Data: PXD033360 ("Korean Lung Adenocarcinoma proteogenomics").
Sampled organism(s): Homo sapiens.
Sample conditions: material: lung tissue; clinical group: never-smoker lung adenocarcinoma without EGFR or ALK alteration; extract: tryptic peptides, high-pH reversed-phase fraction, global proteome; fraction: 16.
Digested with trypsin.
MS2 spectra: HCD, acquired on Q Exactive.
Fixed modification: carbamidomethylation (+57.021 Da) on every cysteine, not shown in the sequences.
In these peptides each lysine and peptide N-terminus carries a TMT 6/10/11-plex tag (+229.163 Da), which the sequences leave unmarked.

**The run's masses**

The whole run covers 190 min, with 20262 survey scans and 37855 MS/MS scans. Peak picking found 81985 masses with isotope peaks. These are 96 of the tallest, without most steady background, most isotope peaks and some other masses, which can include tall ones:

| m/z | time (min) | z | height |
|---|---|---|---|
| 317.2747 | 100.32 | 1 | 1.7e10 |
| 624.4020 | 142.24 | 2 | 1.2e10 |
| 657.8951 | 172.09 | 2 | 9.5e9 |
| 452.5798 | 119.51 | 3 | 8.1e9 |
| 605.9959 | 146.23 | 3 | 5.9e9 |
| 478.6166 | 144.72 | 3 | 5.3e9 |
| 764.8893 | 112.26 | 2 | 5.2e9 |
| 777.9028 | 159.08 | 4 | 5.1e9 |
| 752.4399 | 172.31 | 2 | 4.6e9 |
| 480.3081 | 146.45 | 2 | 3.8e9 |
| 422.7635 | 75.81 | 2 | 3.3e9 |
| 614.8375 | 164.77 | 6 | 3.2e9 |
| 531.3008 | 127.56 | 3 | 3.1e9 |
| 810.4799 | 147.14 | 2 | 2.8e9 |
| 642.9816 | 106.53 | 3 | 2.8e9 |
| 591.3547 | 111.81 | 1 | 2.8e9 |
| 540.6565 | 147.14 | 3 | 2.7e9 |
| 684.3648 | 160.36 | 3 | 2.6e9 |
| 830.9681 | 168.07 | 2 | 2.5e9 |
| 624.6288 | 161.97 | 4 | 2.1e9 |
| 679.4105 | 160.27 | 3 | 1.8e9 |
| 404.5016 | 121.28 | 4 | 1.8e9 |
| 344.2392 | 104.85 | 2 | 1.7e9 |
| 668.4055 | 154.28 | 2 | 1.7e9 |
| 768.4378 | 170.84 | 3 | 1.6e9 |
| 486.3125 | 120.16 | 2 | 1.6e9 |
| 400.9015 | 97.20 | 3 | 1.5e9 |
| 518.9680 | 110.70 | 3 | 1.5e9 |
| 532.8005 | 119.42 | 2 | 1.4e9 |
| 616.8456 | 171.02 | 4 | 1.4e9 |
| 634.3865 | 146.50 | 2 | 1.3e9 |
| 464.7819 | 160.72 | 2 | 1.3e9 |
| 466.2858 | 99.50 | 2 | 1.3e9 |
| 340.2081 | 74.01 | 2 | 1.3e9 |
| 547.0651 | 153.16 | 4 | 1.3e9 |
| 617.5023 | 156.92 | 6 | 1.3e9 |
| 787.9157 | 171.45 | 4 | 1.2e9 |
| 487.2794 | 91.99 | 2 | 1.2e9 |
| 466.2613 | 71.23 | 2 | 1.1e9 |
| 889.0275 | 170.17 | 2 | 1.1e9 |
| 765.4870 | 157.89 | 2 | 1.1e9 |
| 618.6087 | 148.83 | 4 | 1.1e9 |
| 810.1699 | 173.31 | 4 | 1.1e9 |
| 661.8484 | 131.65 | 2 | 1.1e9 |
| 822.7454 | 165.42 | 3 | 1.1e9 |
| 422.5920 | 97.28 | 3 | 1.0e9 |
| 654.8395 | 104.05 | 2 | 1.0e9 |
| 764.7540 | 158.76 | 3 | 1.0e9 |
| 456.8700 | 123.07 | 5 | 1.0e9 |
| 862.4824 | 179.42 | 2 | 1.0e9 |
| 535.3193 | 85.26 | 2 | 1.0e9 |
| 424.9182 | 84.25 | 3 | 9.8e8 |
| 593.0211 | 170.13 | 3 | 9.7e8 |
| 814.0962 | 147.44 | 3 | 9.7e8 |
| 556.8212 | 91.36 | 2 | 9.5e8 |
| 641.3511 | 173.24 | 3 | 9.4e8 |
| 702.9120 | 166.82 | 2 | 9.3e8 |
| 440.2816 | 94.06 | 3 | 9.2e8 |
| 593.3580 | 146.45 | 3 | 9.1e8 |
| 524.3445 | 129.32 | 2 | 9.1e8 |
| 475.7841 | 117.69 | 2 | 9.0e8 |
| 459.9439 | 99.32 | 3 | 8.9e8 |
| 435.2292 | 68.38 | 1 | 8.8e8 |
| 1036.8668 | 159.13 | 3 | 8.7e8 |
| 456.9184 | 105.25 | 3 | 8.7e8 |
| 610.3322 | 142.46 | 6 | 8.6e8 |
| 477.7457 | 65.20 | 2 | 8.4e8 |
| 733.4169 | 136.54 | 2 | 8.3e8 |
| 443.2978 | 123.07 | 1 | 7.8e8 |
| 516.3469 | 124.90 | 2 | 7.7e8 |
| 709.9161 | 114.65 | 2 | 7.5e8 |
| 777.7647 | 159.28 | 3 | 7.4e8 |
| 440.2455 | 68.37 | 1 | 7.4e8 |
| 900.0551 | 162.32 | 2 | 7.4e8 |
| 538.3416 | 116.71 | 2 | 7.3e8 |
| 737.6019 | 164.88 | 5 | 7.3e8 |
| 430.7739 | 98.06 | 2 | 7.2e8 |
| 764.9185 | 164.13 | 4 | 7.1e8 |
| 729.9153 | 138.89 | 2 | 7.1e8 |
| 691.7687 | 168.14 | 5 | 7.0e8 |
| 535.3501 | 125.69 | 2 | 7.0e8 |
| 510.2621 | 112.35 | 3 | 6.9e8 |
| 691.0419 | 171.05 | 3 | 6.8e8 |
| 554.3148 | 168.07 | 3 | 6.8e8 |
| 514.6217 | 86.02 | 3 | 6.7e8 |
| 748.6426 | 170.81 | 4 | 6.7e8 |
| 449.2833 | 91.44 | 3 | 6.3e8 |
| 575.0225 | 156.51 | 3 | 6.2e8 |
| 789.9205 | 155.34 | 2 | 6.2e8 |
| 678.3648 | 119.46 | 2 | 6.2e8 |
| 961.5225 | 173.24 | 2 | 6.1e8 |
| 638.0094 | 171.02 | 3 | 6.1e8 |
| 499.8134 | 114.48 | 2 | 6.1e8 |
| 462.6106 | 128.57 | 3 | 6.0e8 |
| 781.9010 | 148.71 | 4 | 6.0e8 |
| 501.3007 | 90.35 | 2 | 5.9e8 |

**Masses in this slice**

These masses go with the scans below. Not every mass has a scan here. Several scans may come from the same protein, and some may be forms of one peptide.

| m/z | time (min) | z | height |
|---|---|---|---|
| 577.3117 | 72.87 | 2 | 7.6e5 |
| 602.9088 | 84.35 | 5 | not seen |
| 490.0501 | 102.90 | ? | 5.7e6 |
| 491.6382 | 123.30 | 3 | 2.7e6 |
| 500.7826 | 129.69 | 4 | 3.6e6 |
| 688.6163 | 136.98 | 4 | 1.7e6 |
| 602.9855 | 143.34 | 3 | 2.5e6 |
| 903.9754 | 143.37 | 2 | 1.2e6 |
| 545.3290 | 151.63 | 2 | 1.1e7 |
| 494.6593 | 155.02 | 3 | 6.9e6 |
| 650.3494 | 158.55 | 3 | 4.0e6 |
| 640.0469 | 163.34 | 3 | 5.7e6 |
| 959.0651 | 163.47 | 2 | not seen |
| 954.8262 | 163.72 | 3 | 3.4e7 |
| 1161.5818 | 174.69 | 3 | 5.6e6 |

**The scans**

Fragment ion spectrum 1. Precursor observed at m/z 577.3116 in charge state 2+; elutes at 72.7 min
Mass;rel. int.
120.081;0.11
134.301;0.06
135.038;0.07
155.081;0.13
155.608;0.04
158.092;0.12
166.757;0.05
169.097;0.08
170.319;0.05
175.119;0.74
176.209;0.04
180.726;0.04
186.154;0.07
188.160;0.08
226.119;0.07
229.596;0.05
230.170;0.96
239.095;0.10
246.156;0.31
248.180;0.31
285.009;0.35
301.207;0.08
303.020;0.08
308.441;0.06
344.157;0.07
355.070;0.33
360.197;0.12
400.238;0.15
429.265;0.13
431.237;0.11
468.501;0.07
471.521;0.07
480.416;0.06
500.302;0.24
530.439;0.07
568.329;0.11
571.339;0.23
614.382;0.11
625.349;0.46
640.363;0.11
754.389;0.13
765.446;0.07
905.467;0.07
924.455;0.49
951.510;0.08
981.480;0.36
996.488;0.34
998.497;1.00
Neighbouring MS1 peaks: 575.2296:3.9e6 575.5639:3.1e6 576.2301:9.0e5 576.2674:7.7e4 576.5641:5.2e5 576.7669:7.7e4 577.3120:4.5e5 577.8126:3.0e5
Best match: no peptide assigned

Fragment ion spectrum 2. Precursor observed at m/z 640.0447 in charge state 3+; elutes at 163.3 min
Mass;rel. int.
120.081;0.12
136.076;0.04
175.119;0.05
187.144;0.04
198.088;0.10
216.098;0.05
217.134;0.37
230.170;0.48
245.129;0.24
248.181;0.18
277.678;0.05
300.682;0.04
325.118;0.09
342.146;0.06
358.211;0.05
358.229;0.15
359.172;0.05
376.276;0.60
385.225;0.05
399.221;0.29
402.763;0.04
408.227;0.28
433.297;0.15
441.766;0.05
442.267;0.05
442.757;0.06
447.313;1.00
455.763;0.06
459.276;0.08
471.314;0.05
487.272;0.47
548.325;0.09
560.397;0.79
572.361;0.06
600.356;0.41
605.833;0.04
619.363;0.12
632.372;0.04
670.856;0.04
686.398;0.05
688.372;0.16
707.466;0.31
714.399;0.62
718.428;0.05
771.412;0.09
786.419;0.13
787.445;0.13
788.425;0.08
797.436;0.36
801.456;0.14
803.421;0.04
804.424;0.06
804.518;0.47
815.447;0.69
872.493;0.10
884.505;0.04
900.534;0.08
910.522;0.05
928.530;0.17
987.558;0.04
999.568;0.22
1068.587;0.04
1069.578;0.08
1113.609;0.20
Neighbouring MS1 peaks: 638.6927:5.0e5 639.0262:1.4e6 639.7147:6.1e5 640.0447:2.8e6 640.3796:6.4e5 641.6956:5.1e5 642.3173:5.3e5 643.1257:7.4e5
Best match: QELNTLANPFLAK selected as M+1 [99%]
Identified fragments: 120.08 is imm(F) | 198.09 is internal-NT-H2O | 216.10 is internal-NT | 217.13 is internal-PF-CO | 230.17 is whole tag | 245.13 is internal-PF | 358.21 is internal-PFL | 358.23 is b_1 | 359.17 is internal-NPF | 376.28 is y_1 | 402.76 is y_5^2 | 442.27 is internal-LNTL | 447.31 is y_2 | 459.28 is a_2 | 487.27 is b_2 | 560.40 is y_3 | 572.36 is a_3 | 600.36 is b_3 | 707.47 is y_4 | 714.40 is b_4 | 797.44 is b_5-H2O | 804.52 is y_5 | 815.45 is b_5 | 900.53 is a_6 | 910.52 is b_6-H2O | 928.53 is b_6 | 999.57 is b_7 | 1113.61 is b_8

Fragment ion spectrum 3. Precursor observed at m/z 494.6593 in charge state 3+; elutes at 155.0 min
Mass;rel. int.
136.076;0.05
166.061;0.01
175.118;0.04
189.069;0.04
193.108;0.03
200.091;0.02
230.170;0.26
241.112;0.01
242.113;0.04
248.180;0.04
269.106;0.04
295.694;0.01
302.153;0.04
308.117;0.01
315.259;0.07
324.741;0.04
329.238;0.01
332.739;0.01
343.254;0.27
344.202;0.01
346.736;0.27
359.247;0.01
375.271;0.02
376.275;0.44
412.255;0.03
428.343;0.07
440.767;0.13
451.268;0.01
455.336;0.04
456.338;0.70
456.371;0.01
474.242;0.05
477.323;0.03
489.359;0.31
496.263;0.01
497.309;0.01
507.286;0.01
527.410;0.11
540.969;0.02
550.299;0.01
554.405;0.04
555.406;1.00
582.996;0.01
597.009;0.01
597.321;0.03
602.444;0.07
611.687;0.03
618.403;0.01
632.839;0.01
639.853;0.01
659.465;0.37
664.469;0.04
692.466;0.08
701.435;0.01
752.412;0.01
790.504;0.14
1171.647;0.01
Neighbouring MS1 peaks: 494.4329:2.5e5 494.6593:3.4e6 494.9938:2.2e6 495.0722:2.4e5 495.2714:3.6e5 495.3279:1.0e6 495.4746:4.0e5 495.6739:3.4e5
Best match: LLVHMGLLK [99%]
Identified fragments: 189.07 is internal-MG | 230.17 is whole tag | 241.11 is internal-HM-CO | 269.11 is internal-HM | 302.15 is internal-MGL | 315.26 is a_1 | 343.25 is b_1 | 346.74 is b_4^2 | 359.25 is y_1-NH3 | 376.28 is y_1 | 412.26 is b_5^2 | 428.34 is a_2 | 440.77 is b_6^2 | 456.34 is b_2 | 489.36 is y_2 | 497.31 is b_7^2 | 527.41 is a_3 | 555.41 is b_3 | 602.44 is y_3 | 659.47 is y_4 | 664.47 is a_4 | 692.47 is b_4 | 790.50 is y_5

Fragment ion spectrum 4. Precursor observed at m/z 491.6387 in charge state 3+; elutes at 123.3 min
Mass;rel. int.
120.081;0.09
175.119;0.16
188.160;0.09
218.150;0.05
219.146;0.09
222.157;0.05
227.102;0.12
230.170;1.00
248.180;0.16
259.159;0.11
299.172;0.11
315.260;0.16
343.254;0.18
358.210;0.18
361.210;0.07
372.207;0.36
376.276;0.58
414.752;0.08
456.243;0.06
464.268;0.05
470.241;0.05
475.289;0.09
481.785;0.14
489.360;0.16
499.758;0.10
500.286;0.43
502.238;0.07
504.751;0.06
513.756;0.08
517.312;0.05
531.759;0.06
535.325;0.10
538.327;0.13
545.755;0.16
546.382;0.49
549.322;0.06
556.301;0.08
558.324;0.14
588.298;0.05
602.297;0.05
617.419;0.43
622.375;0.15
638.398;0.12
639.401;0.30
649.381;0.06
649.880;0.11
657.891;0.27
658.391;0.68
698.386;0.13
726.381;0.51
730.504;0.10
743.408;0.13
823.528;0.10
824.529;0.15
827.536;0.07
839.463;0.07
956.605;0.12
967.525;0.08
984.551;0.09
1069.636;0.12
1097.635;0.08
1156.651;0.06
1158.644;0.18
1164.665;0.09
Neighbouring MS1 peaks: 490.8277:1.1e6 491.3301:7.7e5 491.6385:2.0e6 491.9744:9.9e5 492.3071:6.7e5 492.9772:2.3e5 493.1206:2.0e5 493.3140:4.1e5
Best match: MRPEIAGLK [99%]
Identified fragments: 230.17 is whole tag | 259.16 is b_2^2 | 299.17 is b_3-NH3^2 | 361.21 is b_1 | 372.21 is b_4^2 | 376.28 is y_1 | 464.27 is b_6^2 | 489.36 is y_2 | 500.29 is b_2-NH3 | 517.31 is b_2 | 546.38 is y_3 | 549.32 is b_8^2 | 617.42 is y_4 | 726.38 is b_4-NH3 | 730.50 is y_5 | 743.41 is b_4 | 839.46 is b_5-NH3 | 956.61 is y_7 | 967.53 is b_7-NH3 | 984.55 is b_7 | 1069.64 is a_8 | 1097.64 is b_8

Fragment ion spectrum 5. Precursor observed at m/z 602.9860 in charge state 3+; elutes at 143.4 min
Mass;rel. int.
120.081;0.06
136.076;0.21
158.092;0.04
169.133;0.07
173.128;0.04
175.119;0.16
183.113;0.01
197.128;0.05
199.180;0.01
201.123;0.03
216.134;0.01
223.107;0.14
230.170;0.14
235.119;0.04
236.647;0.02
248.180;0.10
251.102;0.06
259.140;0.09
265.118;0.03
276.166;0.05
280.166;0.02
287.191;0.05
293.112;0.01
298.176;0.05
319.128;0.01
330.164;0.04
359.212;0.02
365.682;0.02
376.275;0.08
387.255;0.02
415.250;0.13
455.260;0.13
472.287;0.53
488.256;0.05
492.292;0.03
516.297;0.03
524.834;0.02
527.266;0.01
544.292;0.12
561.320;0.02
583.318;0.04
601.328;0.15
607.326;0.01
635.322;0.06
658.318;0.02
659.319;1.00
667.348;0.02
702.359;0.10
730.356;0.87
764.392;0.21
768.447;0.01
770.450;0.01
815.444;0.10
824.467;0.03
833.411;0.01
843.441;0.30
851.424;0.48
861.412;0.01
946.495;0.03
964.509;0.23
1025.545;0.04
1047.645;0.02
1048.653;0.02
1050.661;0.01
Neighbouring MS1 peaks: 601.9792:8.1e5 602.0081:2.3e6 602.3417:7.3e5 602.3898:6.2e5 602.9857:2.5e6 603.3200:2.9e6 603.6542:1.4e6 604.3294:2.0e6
Best match: GQEDAILSYEPVTR [99%]
Identified fragments: 136.08 is imm(Y) | 158.09 is y_1-NH3 | 169.13 is internal-PV-CO | 173.13 is internal-LS-CO | 175.12 is y_1 | 183.11 is internal-LS-H2O | 197.13 is internal-PV | 201.12 is internal-LS | 223.11 is internal-SY-CO | 230.17 is whole tag | 236.65 is y_4^2 | 251.10 is internal-SY | 259.14 is y_2-NH3 | 265.12 is internal-YE-CO | 276.17 is y_2 | 280.17 is internal-PVT-H2O | 287.19 is b_1 | 293.11 is internal-YE | 298.18 is internal-PVT | 387.26 is a_2 | 415.25 is b_2 | 455.26 is y_4-NH3 | 472.29 is y_4 | 516.30 is a_3 | 527.27 is b_3-NH3 | 544.29 is b_3 | 583.32 is y_5-H2O | 601.33 is y_5 | 659.32 is b_4 | 702.36 is a_5 | 730.36 is b_5 | 764.39 is y_6 | 815.44 is a_6 | 833.41 is y_7-H2O | 843.44 is b_6 | 851.42 is y_7 | 946.50 is y_8-H2O | 964.51 is y_8 | 1025.55 is b_8-H2O

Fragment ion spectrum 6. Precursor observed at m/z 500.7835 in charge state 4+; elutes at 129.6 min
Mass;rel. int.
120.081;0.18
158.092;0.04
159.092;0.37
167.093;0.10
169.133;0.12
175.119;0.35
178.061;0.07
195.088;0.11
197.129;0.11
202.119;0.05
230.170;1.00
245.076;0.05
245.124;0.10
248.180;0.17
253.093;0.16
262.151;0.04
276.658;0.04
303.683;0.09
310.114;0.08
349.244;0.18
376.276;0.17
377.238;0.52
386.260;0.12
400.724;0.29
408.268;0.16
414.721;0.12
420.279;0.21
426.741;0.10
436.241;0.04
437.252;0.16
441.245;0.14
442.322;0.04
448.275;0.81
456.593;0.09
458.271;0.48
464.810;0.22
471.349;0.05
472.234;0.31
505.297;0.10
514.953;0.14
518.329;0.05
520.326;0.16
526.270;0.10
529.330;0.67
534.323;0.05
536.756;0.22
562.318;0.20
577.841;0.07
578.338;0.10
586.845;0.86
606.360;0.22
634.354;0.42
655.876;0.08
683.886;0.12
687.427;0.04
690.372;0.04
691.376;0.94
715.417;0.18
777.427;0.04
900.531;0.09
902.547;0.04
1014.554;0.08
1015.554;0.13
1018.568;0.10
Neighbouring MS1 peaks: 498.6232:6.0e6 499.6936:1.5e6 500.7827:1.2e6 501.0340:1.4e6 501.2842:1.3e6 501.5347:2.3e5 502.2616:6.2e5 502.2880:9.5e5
Best match: FAWGHDELKPVSR [99%]
Identified fragments: 120.08 is imm(F) | 158.09 is y_1-NH3 | 159.09 is imm(W) | 167.09 is internal-GH-CO | 169.13 is internal-PV-CO | 175.12 is y_1 | 195.09 is internal-GH | 197.13 is internal-PV | 230.17 is whole tag | 245.08 is internal-DE | 245.12 is y_2-NH3 | 253.09 is internal-HD | 262.15 is y_2 | 310.11 is internal-GHD | 349.24 is a_1 | 377.24 is b_1 | 408.27 is y_5^2 | 414.72 is b_5^2 | 420.28 is a_2 | 437.25 is y_9^3 | 441.25 is y_4-NH3 | 448.28 is b_2 | 458.27 is y_4 | 464.81 is y_6^2 | 471.35 is internal-LK | 472.23 is b_6^2 | 514.95 is b_9^3 | 520.33 is y_7-H2O^2 | 529.33 is y_7^2 | 536.76 is b_7^2 | 577.84 is y_8-H2O^2 | 578.34 is y_8-H2O^2 13C | 586.85 is y_8^2 | 606.36 is a_3 | 634.35 is b_3 | 683.89 is y_10^2 | 691.38 is b_4 | 715.42 is internal-DELK

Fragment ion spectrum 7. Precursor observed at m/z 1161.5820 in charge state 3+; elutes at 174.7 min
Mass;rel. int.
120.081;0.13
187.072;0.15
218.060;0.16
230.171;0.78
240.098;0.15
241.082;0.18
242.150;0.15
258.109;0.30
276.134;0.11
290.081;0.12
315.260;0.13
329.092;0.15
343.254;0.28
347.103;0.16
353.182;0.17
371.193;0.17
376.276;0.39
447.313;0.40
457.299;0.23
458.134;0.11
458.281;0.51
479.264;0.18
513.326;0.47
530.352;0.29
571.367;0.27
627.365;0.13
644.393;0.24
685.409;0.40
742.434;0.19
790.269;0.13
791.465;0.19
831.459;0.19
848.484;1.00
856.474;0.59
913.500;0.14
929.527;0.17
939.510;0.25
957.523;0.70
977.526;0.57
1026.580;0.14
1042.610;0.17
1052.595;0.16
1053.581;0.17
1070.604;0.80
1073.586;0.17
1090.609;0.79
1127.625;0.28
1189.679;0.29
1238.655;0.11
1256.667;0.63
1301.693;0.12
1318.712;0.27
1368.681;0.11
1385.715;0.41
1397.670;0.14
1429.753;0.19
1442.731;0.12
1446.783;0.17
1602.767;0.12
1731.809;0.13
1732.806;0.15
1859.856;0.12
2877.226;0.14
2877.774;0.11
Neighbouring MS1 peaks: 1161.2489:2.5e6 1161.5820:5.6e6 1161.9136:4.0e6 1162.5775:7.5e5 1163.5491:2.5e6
Best match: LDLNGNTLGEEGCEQLQEVLEGFNM(+15.99)AK [99%]
Identified fragments: 120.08 is imm(F) | 187.07 is internal-GE | 218.06 is internal-GC | 230.17 is whole tag | 240.10 is internal-EQ-H2O | 242.15 is internal-QL | 258.11 is internal-EQ | 290.08 is internal-CE | 315.26 is a_1 | 329.09 is internal-EGC-H2O | 343.25 is b_1 | 347.10 is internal-EGC | 353.18 is internal-EQL-H2O | 371.19 is internal-EQL | 376.28 is y_1 | 447.31 is y_2 | 458.28 is b_2 | 530.35 is y_3-CH4SO | 571.37 is b_3 | 644.39 is y_4-CH4SO | 685.41 is b_4 | 742.43 is b_5 | 791.47 is y_5-CH4SO | 848.48 is y_6-CH4SO | 856.47 is b_6 | 929.53 is a_7 | 939.51 is b_7-H2O | 957.52 is b_7 | 977.53 is y_7-CH4SO | 1042.61 is a_8 | 1052.60 is b_8-H2O | 1053.58 is b_8-NH3 | 1070.60 is b_8 | 1090.61 is y_8-CH4SO | 1127.63 is b_9 | 1189.68 is y_9-CH4SO | 1238.66 is b_10-H2O | 1256.67 is b_10 | 1368.68 is b_11-NH3 | 1385.72 is b_11 | 1442.73 is b_12 | 1446.78 is y_11-CH4SO | 1602.77 is b_13 | 1731.81 is b_14 | 1732.81 is b_14 13C | 1859.86 is b_15

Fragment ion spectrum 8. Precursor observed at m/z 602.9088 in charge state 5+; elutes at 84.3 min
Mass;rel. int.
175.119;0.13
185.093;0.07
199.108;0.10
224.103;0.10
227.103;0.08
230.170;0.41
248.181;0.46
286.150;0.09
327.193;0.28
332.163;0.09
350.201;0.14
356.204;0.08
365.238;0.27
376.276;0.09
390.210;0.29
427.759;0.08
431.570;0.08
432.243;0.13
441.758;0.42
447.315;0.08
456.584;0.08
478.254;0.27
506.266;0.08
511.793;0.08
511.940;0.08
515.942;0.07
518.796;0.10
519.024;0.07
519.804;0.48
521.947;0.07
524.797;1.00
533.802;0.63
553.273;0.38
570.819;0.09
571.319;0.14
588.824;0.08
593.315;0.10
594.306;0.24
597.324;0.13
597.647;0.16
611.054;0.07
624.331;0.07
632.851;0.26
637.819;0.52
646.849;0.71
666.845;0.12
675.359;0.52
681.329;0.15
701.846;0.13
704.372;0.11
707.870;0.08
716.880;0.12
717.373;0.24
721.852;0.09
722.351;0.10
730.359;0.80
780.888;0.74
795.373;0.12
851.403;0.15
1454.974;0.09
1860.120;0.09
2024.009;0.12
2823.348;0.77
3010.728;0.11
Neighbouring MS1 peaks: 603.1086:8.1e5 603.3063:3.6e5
Best match: unassigned

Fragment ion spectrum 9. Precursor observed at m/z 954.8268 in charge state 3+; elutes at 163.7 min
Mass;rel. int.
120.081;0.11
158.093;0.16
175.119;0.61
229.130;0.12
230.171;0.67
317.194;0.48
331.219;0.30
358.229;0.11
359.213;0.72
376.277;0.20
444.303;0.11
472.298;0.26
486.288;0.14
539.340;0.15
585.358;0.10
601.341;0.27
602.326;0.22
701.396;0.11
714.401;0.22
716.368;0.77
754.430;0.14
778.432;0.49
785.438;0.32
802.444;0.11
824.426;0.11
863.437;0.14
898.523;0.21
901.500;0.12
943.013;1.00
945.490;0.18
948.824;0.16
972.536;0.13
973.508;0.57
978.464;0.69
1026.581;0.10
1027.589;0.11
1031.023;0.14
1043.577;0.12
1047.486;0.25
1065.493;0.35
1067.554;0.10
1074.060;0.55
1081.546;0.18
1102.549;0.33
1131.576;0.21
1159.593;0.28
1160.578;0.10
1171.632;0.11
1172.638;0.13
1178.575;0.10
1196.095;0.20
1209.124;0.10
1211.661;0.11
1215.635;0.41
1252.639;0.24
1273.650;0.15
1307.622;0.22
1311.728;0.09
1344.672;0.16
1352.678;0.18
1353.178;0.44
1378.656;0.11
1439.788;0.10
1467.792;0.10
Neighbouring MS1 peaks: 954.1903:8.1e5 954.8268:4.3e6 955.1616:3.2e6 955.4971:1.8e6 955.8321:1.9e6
Best match: EIEDFDSLEALRLEGNTVGVEAAR [99%]
Identified fragments: 120.08 is imm(F) | 158.09 is y_1-NH3 | 175.12 is y_1 | 229.13 is y_2-NH3 | 230.17 is whole tag | 317.19 is y_3 | 331.22 is a_1 | 359.21 is b_1 | 444.30 is a_2 | 472.30 is b_2 | 601.34 is b_3 | 602.33 is y_6 | 701.40 is y_7 | 716.37 is b_4 | 778.43 is y_15^2 | 802.44 is y_8 | 824.43 is b_12^2 | 863.44 is b_5 | 943.01 is y_18^2 | 945.49 is b_14^2 | 948.82 is prec-H2O^3 | 973.51 is y_10 | 978.46 is b_6 | 1031.02 is b_16^2 | 1047.49 is b_7-H2O | 1065.49 is b_7 | 1074.06 is y_20^2 | 1081.55 is b_17^2 | 1102.55 is y_11 | 1131.58 is y_21^2 | 1159.59 is b_19^2 | 1160.58 is b_8-H2O | 1178.58 is b_8 | 1196.10 is y_22^2 | 1209.12 is b_20^2 | 1215.64 is y_12 | 1252.64 is y_23^2 | 1273.65 is b_21^2 | 1307.62 is b_9 | 1378.66 is b_10 | 1467.79 is y_14-NH3
Probable second peptide in the scan: QQVEALQGQVQHLQAAFSQYK [z=3] - 376.28 is y_1 | 486.29 is b_2 | 539.34 is y_2 | 585.36 is b_3 | 714.40 is b_4 | 754.43 is y_4 | 785.44 is b_5 | 898.52 is b_6 | 901.50 is y_5 | 972.54 is y_6 | 1026.58 is b_7 | 1043.58 is y_7 | 1171.63 is y_8 | 1211.66 is b_9

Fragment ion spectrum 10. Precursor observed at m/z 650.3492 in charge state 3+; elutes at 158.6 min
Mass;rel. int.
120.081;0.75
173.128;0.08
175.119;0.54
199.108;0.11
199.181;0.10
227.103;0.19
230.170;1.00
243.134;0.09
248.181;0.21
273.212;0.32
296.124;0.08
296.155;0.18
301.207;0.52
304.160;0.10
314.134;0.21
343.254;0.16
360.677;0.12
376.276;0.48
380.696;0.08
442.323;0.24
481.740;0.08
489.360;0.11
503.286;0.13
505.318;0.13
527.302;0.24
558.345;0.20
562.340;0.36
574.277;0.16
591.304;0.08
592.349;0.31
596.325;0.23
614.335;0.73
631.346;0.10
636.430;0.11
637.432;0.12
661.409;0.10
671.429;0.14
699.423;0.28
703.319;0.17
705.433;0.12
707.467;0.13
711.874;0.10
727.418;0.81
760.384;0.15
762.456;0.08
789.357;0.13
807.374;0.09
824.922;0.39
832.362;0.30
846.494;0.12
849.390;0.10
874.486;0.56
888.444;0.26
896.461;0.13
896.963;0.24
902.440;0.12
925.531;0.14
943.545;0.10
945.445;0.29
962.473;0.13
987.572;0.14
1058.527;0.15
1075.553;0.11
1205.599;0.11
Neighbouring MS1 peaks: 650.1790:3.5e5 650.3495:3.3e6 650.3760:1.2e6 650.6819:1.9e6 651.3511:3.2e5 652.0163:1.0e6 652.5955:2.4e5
Best match: APESLFLLEEMRER [99%]
Identified fragments: 120.08 is imm(F) | 175.12 is y_1 | 199.11 is internal-PE-CO | 227.10 is internal-PE | 230.17 is whole tag | 243.13 is internal-LE | 273.21 is a_1 | 296.12 is internal-PES-H2O | 296.16 is y_4^2 | 301.21 is b_1 | 304.16 is y_2 | 314.13 is internal-PES | 360.68 is y_5^2 | 481.74 is y_7^2 | 503.29 is internal-FLLE | 527.30 is b_3 | 574.28 is y_4-NH3 | 591.30 is y_4 | 596.33 is b_4-H2O | 614.34 is b_4 | 699.42 is a_5 | 703.32 is y_5-NH3 | 711.87 is y_11^2 | 727.42 is b_5 | 824.92 is y_13^2 | 832.36 is y_6-NH3 | 846.49 is a_6 | 849.39 is y_6 | 874.49 is b_6 | 945.45 is y_7-NH3 | 962.47 is y_7 | 987.57 is b_7 | 1058.53 is y_8-NH3 | 1075.55 is y_8 | 1205.60 is y_9-NH3

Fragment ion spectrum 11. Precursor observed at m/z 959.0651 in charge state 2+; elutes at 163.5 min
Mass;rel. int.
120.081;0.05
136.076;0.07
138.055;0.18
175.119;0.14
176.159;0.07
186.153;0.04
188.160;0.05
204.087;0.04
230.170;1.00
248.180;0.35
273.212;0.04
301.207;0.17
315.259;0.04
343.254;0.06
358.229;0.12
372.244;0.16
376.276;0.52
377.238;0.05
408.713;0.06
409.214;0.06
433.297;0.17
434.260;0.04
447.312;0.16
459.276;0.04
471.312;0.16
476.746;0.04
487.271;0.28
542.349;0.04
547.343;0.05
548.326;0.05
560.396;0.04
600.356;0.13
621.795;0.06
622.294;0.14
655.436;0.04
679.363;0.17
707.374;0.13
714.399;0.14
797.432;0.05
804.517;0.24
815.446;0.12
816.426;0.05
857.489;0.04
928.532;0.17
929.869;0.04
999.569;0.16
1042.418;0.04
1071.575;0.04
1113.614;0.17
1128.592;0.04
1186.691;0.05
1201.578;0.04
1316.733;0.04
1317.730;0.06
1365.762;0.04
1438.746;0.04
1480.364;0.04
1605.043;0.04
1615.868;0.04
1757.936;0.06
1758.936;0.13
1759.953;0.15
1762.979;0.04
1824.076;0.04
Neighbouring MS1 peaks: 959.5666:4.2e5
Best match: QELNTLANPFLAK [99%]
Identified fragments: 120.08 is imm(F) | 230.17 is whole tag | 358.23 is b_1 | 376.28 is y_1 | 447.31 is y_2 | 459.28 is a_2 | 487.27 is b_2 | 560.40 is y_3 | 600.36 is b_3 | 714.40 is b_4 | 797.43 is b_5-H2O | 804.52 is y_5 | 815.45 is b_5 | 928.53 is b_6 | 999.57 is b_7 | 1113.61 is b_8

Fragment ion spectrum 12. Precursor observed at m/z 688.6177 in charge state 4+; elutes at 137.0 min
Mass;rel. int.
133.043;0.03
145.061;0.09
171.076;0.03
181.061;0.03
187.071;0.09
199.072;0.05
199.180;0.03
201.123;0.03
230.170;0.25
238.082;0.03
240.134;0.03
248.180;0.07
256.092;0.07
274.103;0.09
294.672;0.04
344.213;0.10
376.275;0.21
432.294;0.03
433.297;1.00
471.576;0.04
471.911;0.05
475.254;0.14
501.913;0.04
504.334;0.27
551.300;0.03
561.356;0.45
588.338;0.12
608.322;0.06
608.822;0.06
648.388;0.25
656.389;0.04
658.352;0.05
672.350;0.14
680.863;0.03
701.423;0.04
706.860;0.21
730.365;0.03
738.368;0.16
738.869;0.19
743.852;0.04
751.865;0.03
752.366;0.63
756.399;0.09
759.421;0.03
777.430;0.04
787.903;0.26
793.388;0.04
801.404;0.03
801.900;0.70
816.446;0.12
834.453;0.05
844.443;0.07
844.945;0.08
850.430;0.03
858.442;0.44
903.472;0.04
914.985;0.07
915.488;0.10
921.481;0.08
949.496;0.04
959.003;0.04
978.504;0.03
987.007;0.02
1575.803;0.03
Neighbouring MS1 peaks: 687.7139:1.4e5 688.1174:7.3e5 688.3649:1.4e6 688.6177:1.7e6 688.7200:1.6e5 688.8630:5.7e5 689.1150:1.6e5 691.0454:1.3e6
Best match: NMIIDRENQCVIISGESGAGK selected as M+2 [99%]
Identified fragments: 133.04 is imm(C(cam)) | 145.06 is internal-SG | 187.07 is internal-GE | 201.12 is internal-IS | 230.17 is whole tag | 256.09 is internal-SGE-H2O | 274.10 is internal-SGE | 344.21 is b_1 | 376.28 is y_1 | 433.30 is y_2 | 475.25 is b_2 | 504.33 is y_3 | 551.30 is b_7^2 | 561.36 is y_4 | 588.34 is b_3 | 608.32 is b_8^2 | 608.82 is b_8^2 13C | 648.39 is y_5 | 672.35 is b_9^2 | 701.42 is b_4 | 743.85 is b_10-NH3^2 | 752.37 is b_10^2 | 759.42 is y_6-H2O | 777.43 is y_6 | 793.39 is b_11-NH3^2 | 801.90 is b_11^2 | 816.45 is b_5 | 834.45 is y_7 | 858.44 is b_12^2 | 903.47 is y_8-H2O | 914.99 is b_13^2 | 915.49 is b_13^2 13C | 921.48 is y_8 | 949.50 is b_14-H2O^2 | 978.50 is b_15-NH3^2 | 987.01 is b_15^2

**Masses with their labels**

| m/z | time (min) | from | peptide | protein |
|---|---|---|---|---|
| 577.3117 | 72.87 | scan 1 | unlabelled | - |
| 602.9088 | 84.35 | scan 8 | unlabelled | - |
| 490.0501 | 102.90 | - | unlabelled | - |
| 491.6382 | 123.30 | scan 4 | MRPEIAGLK | MAN1B1 |
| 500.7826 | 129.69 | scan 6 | FAWGHDELKPVSR | MAN1B1 |
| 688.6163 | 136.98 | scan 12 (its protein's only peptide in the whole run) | NMIIDRENQCVIISGESGAGK selected as M+2 | MYO1E (rests on one peptide) |
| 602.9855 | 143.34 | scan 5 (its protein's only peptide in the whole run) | GQEDAILSYEPVTR | DLG3 (rests on one peptide) |
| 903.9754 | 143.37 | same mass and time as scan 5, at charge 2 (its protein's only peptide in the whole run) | GQEDAILSYEPVTR | DLG3 (rests on one peptide) |
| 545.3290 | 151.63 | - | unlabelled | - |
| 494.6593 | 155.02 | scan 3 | LLVHMGLLK | RANGAP1 |
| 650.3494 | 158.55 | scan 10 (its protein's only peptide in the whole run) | APESLFLLEEMRER | MYO1E (rests on one peptide) |
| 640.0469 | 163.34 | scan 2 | QELNTLANPFLAK selected as M+1 | AHSP |
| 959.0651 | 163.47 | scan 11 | QELNTLANPFLAK | AHSP |
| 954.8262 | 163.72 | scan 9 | EIEDFDSLEALRLEGNTVGVEAAR | RANGAP1 |
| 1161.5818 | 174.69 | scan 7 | LDLNGNTLGEEGCEQLQEVLEGFNM(+15.99)AK | RANGAP1 |

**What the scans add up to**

- Scans 3, 7 and 9: 3 peptides of Ran GTPase-activating protein 1 (RANGAP1, P46060). These scans cover residues 44-67, 326-352 and 516-524 of its 587 residues.
- Scans 4 and 6: 2 peptides of Endoplasmic reticulum mannosyl-oligosaccharide 1,2-alpha-mannosidase (MAN1B1, Q9UKM7). These scans cover residues 121-129 and 267-279 of its 699 residues.
- Scans 10 and 12: 2 peptides of Unconventional myosin-Ie (MYO1E, Q12965). These scans cover residues 98-118 and 680-693 of its 1108 residues.